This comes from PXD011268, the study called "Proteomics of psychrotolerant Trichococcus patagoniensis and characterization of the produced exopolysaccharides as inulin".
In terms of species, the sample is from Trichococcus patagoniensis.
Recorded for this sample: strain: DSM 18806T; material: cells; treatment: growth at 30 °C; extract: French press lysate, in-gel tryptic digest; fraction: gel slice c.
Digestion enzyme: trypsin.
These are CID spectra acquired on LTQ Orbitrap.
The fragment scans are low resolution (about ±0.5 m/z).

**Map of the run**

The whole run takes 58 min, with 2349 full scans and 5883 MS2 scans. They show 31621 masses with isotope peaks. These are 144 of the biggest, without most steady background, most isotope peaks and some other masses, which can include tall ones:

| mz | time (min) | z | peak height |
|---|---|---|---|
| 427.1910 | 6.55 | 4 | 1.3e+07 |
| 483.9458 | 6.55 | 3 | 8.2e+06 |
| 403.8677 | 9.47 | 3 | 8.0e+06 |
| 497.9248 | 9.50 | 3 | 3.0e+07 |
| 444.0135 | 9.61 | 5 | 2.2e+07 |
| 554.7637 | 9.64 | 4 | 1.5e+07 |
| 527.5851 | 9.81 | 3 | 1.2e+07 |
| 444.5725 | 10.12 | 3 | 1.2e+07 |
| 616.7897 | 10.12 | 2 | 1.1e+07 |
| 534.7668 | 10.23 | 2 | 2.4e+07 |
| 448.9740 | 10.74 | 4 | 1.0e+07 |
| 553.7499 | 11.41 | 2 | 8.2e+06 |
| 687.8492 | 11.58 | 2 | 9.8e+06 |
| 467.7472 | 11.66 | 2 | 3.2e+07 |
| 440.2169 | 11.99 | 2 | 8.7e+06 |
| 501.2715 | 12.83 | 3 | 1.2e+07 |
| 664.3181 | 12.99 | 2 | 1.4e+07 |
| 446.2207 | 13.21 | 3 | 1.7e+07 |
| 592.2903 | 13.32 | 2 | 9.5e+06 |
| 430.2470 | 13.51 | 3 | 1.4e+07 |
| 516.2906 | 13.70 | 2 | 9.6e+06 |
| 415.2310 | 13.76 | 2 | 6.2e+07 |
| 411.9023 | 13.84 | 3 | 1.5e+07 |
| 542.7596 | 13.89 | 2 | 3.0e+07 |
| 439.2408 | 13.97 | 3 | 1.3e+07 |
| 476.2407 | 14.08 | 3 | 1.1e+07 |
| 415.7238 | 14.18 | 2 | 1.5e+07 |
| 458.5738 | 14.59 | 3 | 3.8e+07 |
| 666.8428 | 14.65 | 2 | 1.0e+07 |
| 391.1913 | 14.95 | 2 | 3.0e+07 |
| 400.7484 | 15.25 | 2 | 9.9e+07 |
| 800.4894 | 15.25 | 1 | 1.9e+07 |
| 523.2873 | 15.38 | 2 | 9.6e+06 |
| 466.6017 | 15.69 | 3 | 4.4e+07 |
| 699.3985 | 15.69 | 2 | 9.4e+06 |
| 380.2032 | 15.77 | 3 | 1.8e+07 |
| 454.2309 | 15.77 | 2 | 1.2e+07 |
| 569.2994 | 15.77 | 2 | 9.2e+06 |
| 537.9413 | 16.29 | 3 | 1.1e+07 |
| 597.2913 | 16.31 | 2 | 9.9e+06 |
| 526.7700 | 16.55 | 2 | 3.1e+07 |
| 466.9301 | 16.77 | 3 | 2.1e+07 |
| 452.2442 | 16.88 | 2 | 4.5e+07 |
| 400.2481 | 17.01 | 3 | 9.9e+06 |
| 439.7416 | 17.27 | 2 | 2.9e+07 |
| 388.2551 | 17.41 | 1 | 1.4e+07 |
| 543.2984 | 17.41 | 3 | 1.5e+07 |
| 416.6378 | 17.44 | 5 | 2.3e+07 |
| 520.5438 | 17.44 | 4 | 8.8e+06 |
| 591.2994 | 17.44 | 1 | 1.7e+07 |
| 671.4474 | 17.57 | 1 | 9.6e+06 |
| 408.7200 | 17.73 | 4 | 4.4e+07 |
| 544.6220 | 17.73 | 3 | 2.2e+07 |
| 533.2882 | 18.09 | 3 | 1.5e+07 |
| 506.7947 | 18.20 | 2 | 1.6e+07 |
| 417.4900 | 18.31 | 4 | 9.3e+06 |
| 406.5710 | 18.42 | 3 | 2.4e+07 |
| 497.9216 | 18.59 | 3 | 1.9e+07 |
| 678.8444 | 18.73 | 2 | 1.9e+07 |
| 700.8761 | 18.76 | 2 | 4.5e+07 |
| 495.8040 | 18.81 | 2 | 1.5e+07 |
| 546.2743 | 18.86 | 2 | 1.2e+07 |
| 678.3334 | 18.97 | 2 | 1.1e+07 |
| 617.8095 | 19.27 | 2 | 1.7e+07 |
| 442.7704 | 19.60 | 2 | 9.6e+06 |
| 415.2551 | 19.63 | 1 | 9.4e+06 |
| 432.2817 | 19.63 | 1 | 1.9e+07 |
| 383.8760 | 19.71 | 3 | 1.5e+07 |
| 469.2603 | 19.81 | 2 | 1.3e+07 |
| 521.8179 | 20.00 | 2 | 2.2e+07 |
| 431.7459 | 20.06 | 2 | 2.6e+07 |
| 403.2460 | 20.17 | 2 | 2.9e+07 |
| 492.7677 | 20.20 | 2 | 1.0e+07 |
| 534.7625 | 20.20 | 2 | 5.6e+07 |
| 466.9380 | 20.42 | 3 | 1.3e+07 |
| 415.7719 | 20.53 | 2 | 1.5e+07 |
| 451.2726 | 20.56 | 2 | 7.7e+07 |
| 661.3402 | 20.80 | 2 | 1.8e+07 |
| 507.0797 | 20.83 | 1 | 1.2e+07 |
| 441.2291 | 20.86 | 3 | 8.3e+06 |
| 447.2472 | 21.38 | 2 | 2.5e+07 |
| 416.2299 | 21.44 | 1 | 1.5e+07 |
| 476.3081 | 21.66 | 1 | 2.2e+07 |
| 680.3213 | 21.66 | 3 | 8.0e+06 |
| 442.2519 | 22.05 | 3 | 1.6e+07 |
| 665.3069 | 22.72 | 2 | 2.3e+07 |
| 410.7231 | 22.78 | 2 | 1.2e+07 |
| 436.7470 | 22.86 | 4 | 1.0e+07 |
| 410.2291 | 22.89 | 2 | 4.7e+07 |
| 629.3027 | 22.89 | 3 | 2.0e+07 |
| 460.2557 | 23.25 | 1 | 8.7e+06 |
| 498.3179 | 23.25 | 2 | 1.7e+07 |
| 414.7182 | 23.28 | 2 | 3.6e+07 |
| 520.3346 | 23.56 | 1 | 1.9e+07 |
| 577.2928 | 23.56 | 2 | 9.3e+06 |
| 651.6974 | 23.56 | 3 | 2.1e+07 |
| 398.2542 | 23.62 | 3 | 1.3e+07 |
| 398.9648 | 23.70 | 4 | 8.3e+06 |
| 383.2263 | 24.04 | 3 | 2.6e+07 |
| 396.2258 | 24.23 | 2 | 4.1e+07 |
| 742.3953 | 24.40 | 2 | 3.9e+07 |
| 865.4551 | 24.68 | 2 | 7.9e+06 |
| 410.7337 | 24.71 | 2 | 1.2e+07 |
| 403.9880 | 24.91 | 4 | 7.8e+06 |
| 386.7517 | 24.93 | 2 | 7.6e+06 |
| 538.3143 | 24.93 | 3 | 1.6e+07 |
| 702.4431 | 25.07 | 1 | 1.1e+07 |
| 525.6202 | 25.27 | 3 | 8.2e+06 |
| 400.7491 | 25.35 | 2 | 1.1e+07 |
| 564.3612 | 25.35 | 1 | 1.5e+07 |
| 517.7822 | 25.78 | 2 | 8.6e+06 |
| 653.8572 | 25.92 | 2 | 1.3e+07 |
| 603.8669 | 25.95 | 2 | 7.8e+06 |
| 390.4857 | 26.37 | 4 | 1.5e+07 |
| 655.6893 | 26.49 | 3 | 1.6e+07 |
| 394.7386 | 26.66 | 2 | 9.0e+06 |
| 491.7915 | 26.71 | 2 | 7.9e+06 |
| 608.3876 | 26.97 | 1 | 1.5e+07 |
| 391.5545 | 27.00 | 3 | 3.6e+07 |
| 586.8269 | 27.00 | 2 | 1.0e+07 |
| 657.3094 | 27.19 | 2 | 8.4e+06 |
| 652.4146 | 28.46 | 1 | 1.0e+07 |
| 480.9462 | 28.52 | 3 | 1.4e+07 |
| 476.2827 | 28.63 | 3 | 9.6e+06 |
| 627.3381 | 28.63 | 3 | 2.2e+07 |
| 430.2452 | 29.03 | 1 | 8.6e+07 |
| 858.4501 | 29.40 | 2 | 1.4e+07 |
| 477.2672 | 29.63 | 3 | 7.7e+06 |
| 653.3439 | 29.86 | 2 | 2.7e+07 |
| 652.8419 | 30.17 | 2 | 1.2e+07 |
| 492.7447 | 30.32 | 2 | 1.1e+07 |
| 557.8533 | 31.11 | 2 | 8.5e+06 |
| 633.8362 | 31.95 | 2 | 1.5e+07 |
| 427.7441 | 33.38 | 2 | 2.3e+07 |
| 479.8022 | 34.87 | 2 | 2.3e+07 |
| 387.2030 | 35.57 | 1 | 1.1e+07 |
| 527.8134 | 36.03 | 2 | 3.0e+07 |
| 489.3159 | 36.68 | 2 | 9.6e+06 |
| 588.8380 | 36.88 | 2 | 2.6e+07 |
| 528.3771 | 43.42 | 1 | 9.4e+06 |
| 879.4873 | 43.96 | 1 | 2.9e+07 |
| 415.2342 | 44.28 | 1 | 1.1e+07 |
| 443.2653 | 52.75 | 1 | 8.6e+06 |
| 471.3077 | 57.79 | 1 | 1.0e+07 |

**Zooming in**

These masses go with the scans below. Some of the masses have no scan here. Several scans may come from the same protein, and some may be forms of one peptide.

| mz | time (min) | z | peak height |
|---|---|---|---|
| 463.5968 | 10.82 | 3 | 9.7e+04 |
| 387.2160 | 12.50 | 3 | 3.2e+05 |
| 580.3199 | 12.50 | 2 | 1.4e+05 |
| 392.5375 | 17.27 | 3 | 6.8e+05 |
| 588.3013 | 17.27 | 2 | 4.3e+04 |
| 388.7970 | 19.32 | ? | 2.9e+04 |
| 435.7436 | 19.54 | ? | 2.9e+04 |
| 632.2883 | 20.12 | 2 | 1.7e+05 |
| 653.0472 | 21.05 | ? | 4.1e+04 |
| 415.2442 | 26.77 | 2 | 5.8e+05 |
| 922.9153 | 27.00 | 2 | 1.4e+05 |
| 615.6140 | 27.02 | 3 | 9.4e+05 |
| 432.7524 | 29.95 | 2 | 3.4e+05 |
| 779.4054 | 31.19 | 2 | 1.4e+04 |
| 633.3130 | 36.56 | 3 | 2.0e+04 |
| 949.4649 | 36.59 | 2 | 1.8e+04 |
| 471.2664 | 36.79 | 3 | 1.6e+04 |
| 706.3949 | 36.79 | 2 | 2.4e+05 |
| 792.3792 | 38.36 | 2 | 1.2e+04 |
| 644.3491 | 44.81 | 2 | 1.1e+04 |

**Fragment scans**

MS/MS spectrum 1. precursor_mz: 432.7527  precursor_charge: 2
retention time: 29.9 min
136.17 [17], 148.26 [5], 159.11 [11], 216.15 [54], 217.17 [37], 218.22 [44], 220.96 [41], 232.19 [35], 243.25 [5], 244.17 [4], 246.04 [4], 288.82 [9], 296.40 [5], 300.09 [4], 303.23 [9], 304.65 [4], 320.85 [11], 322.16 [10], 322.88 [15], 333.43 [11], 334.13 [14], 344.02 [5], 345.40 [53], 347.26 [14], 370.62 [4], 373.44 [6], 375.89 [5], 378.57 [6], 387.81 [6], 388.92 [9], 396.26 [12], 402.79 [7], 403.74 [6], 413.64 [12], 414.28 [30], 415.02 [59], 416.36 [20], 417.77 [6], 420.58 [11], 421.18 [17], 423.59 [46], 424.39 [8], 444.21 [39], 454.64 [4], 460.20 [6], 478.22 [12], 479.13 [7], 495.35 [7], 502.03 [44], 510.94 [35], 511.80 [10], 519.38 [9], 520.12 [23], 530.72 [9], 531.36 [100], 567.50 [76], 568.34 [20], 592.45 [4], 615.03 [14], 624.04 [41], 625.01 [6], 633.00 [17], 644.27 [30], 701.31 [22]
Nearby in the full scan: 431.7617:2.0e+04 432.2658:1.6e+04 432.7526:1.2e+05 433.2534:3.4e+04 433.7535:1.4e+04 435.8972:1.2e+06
Hits:
1) YGLSVLGR (99%)
Protein: Selenide, water dikinase (selD, A0A2T5IB92)
Fragment ions:
220.96,b(2)
232.19,y(2)
322.88,y(6)^2+
334.13,b(3)
421.18,b(4)
423.59,precursor-H2O^2+
444.21,y(4)
520.12,b(5)
531.36,y(5)
644.27,y(6)
701.31,y(7)

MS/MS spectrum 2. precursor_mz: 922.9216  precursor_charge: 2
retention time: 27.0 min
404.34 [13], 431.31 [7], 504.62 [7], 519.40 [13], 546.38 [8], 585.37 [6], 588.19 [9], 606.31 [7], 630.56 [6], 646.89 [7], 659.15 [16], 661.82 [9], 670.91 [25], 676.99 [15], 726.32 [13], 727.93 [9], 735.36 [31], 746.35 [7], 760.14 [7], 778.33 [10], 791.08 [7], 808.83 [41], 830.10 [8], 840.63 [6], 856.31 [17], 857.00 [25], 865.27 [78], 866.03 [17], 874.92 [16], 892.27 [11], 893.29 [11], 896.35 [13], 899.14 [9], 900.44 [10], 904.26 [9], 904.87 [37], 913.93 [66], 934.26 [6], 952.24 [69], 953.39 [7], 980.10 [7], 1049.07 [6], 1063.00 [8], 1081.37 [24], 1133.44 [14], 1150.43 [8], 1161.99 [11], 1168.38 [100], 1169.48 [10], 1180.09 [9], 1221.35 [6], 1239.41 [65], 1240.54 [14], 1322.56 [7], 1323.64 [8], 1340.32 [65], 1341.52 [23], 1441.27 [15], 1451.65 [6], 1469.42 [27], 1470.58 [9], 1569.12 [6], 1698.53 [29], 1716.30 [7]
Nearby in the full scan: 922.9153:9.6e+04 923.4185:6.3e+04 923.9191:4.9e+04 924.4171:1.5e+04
Hits:
1) DLFETASESSMQDKEK (99%)
Protein: Oligopeptide transport system permease protein (C8U37_10836, A0A2T5IKX8)
Fragment ions:
404.34,y(3)
588.19,b(5)-H2O
606.31,b(5)
659.15,b(6)-H2O
661.82,y(12)-H2O^2+
670.91,y(12)^2+
676.99,b(6)
726.32,y(13)-H2O^2+
735.36,y(13)^2+
746.35,b(7)-H2O
760.14,y(6)-H2O
778.33,y(6)
808.83,y(14)^2+
856.31,y(15)-H2O^2+
865.27,y(7)
913.93,precursor-H2O^2+
934.26,y(8)-H2O
952.24,y(8)
953.39,y(8) 13C
980.10,b(9)
1081.37,y(9)
1150.43,y(10)-H2O
1168.38,y(10)
1169.48,y(10) 13C
1221.35,y(11)-H2O
1239.41,y(11)
1240.54,y(11) 13C
1322.56,y(12)-H2O
1340.32,y(12)
1441.27,b(13)
1451.65,y(13)-H2O
1469.42,y(13)
1470.58,y(13) 13C
1698.53,b(15)

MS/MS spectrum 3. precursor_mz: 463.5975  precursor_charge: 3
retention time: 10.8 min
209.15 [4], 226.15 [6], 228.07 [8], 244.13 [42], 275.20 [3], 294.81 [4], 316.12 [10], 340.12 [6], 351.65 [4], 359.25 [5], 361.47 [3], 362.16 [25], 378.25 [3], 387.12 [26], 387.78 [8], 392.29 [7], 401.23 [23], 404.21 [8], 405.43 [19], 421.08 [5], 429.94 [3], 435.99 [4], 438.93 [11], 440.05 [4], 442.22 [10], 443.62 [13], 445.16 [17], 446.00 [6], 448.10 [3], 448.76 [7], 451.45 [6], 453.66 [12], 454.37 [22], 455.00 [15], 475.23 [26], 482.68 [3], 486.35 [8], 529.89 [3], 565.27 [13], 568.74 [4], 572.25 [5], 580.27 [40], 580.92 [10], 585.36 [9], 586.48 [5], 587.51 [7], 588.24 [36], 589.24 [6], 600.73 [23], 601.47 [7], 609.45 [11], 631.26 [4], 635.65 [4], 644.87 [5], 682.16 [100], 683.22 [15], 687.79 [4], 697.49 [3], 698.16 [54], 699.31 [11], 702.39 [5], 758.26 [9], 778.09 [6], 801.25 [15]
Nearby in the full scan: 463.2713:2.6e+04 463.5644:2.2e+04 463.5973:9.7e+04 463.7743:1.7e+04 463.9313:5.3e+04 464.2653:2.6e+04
Hits:
1) TKSKADAVIAEGAK (99%)
Protein: 3-hydroxyisobutyrate dehydrogenase (C8U37_10194, A0A2T5IR08)
Fragment ions:
275.20,y(3)
316.12,b(6)^2+
351.65,b(7)^2+
387.12,y(4)-NH3 or y(12)^3+
401.23,b(8)^2+
404.21,y(4)
445.16,b(4)
446.00,b(4) 13C
475.23,y(5)
580.27,y(12)^2+
588.24,y(6)
589.24,y(6) 13C
631.26,b(6)
702.39,b(7)
758.26,y(8)
801.25,b(8)

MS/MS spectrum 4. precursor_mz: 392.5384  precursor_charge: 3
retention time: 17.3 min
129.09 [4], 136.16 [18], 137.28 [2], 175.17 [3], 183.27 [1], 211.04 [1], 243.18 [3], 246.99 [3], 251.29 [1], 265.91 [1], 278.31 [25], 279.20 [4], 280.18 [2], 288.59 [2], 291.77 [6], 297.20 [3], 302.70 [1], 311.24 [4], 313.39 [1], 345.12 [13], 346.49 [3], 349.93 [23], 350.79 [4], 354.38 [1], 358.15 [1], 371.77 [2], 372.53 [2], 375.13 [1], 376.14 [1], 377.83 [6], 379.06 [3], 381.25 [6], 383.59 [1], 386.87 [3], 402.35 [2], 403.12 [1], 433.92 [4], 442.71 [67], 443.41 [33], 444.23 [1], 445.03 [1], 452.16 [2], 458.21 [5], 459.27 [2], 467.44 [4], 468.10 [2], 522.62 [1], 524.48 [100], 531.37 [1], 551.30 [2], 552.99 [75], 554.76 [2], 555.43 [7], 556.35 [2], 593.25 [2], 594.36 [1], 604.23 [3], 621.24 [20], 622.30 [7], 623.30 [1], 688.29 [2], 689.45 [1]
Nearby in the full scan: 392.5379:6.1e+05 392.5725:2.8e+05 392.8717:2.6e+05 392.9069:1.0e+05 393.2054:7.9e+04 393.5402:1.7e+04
Hits:
1) AGYPVHVYNR (99%)
Protein: 3-hydroxyisobutyrate dehydrogenase (C8U37_10194, A0A2T5IR08)
Fragment ions:
129.09,b(2)
136.16,imm. Y
175.17,y(1)
345.12,y(5)^2+
349.93,y(8)^3+
442.71,y(7)^2+
524.48,y(8)^2+
552.99,y(9)^2+
688.29,y(5)

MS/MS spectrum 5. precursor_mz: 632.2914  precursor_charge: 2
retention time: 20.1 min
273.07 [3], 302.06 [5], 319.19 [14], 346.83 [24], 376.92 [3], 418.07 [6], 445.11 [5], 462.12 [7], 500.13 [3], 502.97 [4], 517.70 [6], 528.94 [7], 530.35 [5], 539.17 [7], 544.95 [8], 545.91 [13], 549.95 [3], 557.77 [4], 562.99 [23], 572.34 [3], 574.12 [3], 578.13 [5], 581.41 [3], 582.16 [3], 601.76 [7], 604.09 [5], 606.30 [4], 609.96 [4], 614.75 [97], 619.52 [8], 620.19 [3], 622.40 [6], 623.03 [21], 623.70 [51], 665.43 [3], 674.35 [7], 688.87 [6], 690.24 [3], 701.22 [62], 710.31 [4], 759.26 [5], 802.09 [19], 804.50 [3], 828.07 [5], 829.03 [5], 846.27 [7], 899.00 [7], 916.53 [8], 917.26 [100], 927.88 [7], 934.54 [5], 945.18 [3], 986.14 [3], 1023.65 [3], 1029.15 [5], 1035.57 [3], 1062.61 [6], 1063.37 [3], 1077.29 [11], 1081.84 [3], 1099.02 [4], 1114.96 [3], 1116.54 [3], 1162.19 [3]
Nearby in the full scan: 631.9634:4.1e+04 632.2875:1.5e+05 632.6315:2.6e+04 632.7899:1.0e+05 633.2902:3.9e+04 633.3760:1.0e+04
Hits:
1) WC[Carbamidomethyl]DTPADVTAK (99%)
Protein: 3-hydroxyisobutyrate dehydrogenase (C8U37_10194, A0A2T5IR08)
Fragment ions:
302.06,y(3)-NH3
319.19,y(3)
346.83,b(2)
418.07,y(4)
462.12,b(3)
544.95,b(4)-H2O
545.91,b(4)-NH3
562.99,b(4)
604.09,y(6)
623.03,precursor-H2O^2+
701.22,y(7)
802.09,y(8)
828.07,b(7)-H2O
846.27,b(7)
917.26,y(9)
945.18,b(8)
1077.29,y(10)

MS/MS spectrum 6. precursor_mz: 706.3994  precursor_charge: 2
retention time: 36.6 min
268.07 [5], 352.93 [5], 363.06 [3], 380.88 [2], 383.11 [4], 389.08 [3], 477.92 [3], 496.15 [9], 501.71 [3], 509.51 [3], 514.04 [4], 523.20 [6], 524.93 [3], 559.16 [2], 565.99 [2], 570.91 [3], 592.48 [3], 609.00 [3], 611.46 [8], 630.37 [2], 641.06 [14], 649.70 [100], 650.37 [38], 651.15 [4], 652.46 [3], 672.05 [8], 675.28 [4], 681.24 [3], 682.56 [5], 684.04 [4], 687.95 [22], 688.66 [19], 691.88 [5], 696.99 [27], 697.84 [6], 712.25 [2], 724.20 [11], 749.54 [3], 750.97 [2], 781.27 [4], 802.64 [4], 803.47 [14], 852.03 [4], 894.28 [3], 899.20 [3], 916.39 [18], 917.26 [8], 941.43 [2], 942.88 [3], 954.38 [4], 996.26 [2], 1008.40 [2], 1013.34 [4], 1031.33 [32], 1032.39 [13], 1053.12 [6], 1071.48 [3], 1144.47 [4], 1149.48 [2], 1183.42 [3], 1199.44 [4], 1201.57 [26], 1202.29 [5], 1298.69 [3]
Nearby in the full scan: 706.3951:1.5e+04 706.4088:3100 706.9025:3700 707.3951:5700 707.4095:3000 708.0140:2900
Hits:
1) IPGIDIN[Deamidated]GLNGTVK (99%)
Protein: Oligopeptide transport system permease protein (C8U37_10836, A0A2T5IKX8)
Fragment ions:
268.07,b(3)
363.06,b(4)-H2O
496.15,b(5)
641.06,y(13)-H2O^2+
649.70,y(13)^2+
696.99,precursor-H2O^2+
724.20,b(7)
781.27,b(8)
803.47,y(8)
894.28,b(9)
916.39,y(9)
917.26,y(9) 13C
1008.40,b(10)
1013.34,y(10)-H2O
1031.33,y(10)
1032.39,y(10) 13C
1144.47,y(11)
1149.48,b(12)-NH3
1201.57,y(12)
1298.69,y(13)

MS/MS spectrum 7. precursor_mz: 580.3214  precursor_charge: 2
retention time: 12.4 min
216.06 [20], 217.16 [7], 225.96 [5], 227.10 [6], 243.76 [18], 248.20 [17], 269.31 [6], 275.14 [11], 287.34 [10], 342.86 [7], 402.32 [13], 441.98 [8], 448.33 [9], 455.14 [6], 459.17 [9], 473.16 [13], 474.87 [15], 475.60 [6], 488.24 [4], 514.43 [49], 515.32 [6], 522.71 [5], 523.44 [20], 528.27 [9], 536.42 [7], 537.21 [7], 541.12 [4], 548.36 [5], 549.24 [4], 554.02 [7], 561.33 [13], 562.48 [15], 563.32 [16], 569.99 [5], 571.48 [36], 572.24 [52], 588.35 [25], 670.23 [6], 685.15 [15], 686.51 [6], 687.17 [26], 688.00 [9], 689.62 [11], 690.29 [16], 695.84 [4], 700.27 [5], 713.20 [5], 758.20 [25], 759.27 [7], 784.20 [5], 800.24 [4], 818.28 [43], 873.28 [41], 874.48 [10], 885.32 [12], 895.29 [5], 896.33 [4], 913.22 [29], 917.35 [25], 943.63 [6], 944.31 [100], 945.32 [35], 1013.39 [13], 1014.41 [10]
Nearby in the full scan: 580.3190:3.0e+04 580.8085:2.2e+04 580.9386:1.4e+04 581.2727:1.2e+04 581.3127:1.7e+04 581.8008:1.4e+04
Relative to scan 3, this peptide measures about 229.14 Da lighter. Shared peaks include that scan's y(3), y(5), y(6) and y(8). Shifted by that mass: that scan's b(4) to 216.06 (b(2) here), b(7) to 473.16 (b(5) here), b(8) to 572.24 (b(6) here).
Hits:
1) SKADAVIAEGAK (99%)
Protein: 3-hydroxyisobutyrate dehydrogenase (C8U37_10194, A0A2T5IR08)
Fragment ions:
216.06,b(2)
275.14,y(3)
455.14,b(5)-H2O
473.16,b(5)
474.87,y(5)
554.02,b(6)-H2O
571.48,precursor-H2O^2+
572.24,b(6)
588.35,y(6)
670.23,y(7)-NH3
685.15,b(7)
687.17,y(7)
688.00,y(7) 13C
758.20,y(8)
759.27,y(8) 13C
873.28,y(9)
874.48,y(9) 13C
885.32,b(9)
944.31,y(10)
945.32,y(10) 13C
1013.39,b(11)
1014.41,b(11) 13C

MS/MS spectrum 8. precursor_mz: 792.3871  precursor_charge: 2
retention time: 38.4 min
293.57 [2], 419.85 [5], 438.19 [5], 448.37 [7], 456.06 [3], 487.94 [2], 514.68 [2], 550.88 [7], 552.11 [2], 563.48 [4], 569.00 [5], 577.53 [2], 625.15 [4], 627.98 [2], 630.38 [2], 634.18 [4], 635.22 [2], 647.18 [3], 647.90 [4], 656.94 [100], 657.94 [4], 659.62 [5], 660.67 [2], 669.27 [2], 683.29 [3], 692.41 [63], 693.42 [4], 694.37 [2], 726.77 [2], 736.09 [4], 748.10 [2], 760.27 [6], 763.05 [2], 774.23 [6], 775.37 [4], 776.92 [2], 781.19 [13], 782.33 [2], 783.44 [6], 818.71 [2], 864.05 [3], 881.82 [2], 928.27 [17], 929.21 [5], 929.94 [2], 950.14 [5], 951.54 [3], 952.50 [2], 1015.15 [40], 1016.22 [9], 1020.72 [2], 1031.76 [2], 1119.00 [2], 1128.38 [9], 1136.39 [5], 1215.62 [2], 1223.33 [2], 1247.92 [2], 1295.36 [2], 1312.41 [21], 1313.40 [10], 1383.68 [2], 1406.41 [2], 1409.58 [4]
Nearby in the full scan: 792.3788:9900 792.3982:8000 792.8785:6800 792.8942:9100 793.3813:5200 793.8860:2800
Hits:
1) ISAPSLSFM[Oxidation]ADSWR (99%)
Protein: Oligopeptide transport system permease protein (C8U37_10836, A0A2T5IKX8)
Fragment ions:
438.19,b(5)-H2O
456.06,b(5)
634.18,y(5)
635.22,y(5) 13C
656.94,y(11)^2+
692.41,y(12)^2+
781.19,y(6)
782.33,y(6) 13C
783.44,precursor-H2O^2+
928.27,y(7)
929.21,y(7) 13C
1015.15,y(8)
1016.22,y(8) 13C
1128.38,y(9)
1136.39,b(11)
1312.41,y(11)
1313.40,y(11) 13C
1409.58,b(13)

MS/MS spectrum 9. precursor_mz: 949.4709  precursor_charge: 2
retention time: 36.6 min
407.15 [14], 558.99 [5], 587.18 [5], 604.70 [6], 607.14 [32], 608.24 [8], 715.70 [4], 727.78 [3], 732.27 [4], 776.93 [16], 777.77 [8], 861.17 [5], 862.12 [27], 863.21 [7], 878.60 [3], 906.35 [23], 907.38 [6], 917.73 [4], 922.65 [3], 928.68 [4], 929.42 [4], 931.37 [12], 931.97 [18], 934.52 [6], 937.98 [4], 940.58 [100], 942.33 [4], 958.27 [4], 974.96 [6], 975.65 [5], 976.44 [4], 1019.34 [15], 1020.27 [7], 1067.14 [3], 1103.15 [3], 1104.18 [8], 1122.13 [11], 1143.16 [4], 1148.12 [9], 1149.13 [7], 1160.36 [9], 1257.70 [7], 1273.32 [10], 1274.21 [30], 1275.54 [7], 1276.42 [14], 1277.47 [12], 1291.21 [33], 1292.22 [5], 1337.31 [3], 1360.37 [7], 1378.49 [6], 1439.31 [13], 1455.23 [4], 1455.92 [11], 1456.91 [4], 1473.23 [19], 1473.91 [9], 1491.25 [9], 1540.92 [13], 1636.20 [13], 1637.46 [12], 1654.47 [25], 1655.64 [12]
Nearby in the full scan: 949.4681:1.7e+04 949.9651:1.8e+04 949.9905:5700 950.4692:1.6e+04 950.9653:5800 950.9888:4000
Hits:
1) QNDTYQEIEGISIYPK (99%)
Protein: Glycosyl transferase-like sugar-binding protein (C8U37_102140, A0A2T5IQC9)
Fragment ions:
407.15,y(3)
607.14,y(5)
608.24,y(5) 13C
732.27,b(6)-H2O
861.17,b(7)-H2O
862.12,b(7)-NH3
863.21,b(7)-NH3 13C
906.35,y(8)
907.38,y(8) 13C
940.58,precursor-H2O^2+
1019.34,y(9)
1020.27,y(9) 13C
1103.15,b(9)-H2O
1104.18,b(9)-NH3
1148.12,y(10)
1149.13,y(10) 13C
1160.36,b(10)-H2O
1273.32,b(11)-H2O
1274.21,b(11)-NH3
1276.42,y(11)
1277.47,y(11) 13C
1291.21,b(11)
1292.22,b(11) 13C
1360.37,b(12)-H2O
1378.49,b(12)
1439.31,y(12)
1491.25,b(13)
1637.46,b(14)-NH3
1654.47,b(14)

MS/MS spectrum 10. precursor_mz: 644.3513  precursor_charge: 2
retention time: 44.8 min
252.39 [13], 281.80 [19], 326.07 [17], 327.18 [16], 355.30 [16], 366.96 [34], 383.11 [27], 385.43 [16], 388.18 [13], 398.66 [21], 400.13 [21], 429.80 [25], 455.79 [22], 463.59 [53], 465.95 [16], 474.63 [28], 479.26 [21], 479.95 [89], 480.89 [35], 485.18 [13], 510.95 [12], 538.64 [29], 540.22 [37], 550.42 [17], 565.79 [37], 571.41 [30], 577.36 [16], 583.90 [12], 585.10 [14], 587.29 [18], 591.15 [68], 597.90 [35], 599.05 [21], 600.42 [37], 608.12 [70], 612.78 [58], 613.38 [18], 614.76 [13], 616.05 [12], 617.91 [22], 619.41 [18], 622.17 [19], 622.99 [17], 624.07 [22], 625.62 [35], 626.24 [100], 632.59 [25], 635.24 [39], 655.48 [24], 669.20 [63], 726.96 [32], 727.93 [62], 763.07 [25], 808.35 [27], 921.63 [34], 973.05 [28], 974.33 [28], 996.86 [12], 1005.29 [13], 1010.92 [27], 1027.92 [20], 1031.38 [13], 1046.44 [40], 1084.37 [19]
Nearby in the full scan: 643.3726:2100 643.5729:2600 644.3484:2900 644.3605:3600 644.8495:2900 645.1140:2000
Hits:
1) [Gln->pyro-Glu]-QAALLYEQLAGK (85%)
2) none of these (15%)
Protein: 3-hydroxyisobutyrate dehydrogenase (C8U37_10194, A0A2T5IR08)
Fragment ions:
366.96,b(4)
388.18,y(4)
479.95,b(5)
480.89,b(5) 13C
635.24,precursor-H2O^2+
808.35,y(7)
1084.37,b(10)

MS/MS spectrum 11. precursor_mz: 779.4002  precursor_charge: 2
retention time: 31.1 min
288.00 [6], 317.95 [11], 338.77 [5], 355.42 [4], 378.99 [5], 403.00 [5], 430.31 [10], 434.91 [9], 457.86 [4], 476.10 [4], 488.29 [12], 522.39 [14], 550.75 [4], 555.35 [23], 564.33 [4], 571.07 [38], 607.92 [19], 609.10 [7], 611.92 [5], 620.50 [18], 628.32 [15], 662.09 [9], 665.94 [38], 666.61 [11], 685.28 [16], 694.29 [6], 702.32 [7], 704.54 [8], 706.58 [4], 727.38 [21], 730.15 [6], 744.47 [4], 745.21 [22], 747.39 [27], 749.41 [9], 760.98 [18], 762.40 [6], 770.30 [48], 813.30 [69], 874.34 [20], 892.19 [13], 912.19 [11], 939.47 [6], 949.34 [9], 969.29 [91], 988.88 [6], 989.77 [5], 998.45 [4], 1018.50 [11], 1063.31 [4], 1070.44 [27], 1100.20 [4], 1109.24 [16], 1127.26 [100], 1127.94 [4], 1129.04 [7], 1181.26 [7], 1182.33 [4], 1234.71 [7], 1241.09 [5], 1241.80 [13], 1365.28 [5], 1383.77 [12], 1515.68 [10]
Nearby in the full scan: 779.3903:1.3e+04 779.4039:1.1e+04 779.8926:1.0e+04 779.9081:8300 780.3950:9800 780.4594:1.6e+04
Hits:
1) IGFIGTGVM[Oxidation]GSSM[Oxidation]IR (99%)
Protein: 3-hydroxyisobutyrate dehydrogenase (C8U37_10194, A0A2T5IR08)
Fragment ions:
288.00,y(2)
317.95,b(3)
434.91,y(3)
488.29,b(5)
522.39,y(4)
555.35,y(11)-H2O^2+
564.33,y(11)^2+
571.07,b(6)-H2O
628.32,b(7)-H2O
665.94,y(6)
685.28,y(13)-H2O^2+
694.29,y(13)^2+
727.38,b(8)-H2O
745.21,b(8)
770.30,precursor-H2O^2+
813.30,y(7)
874.34,b(9)-H2O
892.19,b(9)
912.19,y(8)
949.34,b(10)
969.29,y(9)
1018.50,b(11)-H2O
1070.44,y(10)
1127.26,y(11)
1383.77,b(14)

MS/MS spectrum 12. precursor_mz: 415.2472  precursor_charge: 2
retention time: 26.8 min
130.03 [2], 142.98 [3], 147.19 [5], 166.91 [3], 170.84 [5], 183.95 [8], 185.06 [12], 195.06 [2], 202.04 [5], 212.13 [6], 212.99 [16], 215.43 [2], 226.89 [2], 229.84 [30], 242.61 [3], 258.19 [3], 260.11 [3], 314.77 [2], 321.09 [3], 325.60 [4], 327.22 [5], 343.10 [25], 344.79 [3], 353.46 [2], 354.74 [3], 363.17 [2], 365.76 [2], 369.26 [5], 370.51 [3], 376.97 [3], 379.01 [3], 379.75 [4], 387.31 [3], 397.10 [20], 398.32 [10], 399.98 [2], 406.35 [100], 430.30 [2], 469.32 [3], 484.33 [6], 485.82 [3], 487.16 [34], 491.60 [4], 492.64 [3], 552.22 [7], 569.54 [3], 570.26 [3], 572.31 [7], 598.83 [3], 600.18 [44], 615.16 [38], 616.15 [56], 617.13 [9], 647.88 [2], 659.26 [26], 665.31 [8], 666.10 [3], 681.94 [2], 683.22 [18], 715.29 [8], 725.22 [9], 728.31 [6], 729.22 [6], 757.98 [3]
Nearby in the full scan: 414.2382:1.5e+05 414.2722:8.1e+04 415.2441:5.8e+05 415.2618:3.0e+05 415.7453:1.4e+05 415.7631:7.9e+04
Hits:
1) NDLGGLIK (85%)
2) none of these (15%)
Protein: Glycosyl transferase-like sugar-binding protein (C8U37_102140, A0A2T5IQC9)
Fragment ions:
130.03,y(1)-NH3
202.04,a(2)
212.99,b(2)-NH3
229.84,b(2)
260.11,y(2)
343.10,b(3)
399.98,b(4)
406.35,precursor-H2O^2+
430.30,y(4)
487.16,y(5)
552.22,b(6)-H2O
570.26,b(6)
600.18,y(6)
665.31,b(7)-H2O
683.22,b(7)
715.29,y(7)

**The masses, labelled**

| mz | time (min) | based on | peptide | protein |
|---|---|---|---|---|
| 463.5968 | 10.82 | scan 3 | TKSKADAVIAEGAK | 3-hydroxyisobutyrate dehydrogenase (A0A2T5IR08) |
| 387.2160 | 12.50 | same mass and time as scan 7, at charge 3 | SKADAVIAEGAK | 3-hydroxyisobutyrate dehydrogenase (A0A2T5IR08) |
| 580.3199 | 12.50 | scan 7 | SKADAVIAEGAK | 3-hydroxyisobutyrate dehydrogenase (A0A2T5IR08) |
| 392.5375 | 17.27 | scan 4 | AGYPVHVYNR | 3-hydroxyisobutyrate dehydrogenase (A0A2T5IR08) |
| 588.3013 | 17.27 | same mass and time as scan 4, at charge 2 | AGYPVHVYNR | 3-hydroxyisobutyrate dehydrogenase (A0A2T5IR08) |
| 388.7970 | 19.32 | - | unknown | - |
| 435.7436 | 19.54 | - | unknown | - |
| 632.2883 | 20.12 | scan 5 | WC[Carbamidomethyl]DTPADVTAK | 3-hydroxyisobutyrate dehydrogenase (A0A2T5IR08) |
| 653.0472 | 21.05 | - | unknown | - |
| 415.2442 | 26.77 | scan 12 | NDLGGLIK | Glycosyl transferase-like sugar-binding protein (A0A2T5IQC9) |
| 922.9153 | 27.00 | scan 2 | DLFETASESSMQDKEK | Oligopeptide transport system permease protein (A0A2T5IKX8) |
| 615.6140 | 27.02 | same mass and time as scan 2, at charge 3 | DLFETASESSMQDKEK | Oligopeptide transport system permease protein (A0A2T5IKX8) |
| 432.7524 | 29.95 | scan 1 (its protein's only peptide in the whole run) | YGLSVLGR | selD (rests on one peptide) |
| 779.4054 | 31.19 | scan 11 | IGFIGTGVM[Oxidation]GSSM[Oxidation]IR | 3-hydroxyisobutyrate dehydrogenase (A0A2T5IR08) |
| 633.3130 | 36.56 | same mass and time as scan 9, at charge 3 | QNDTYQEIEGISIYPK | Glycosyl transferase-like sugar-binding protein (A0A2T5IQC9) |
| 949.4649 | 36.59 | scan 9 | QNDTYQEIEGISIYPK | Glycosyl transferase-like sugar-binding protein (A0A2T5IQC9) |
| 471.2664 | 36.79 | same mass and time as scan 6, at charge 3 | IPGIDIN[Deamidated]GLNGTVK | Oligopeptide transport system permease protein (A0A2T5IKX8) |
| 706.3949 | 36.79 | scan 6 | IPGIDIN[Deamidated]GLNGTVK | Oligopeptide transport system permease protein (A0A2T5IKX8) |
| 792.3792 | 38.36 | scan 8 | ISAPSLSFM[Oxidation]ADSWR | Oligopeptide transport system permease protein (A0A2T5IKX8) |
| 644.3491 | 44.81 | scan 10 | [Gln->pyro-Glu]-QAALLYEQLAGK | 3-hydroxyisobutyrate dehydrogenase (A0A2T5IR08) |

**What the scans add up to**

- Scans 2, 6 and 8: 3 peptides of Oligopeptide transport system permease protein (C8U37_10836, A0A2T5IKX8). These scans cover residues 18-47 and 94-107 of its 348 residues.
- Scans 3, 4, 5, 7, 10 and 11: 6 peptides of 3-hydroxyisobutyrate dehydrogenase (C8U37_10194, A0A2T5IR08). These scans cover residues 4-18, 23-57 and 260-271 of its 288 residues.
- Scans 9 and 12: 2 peptides of Glycosyl transferase-like sugar-binding protein (C8U37_102140, A0A2T5IQC9). These scans cover residues 165-180 and 249-256 of its 264 residues.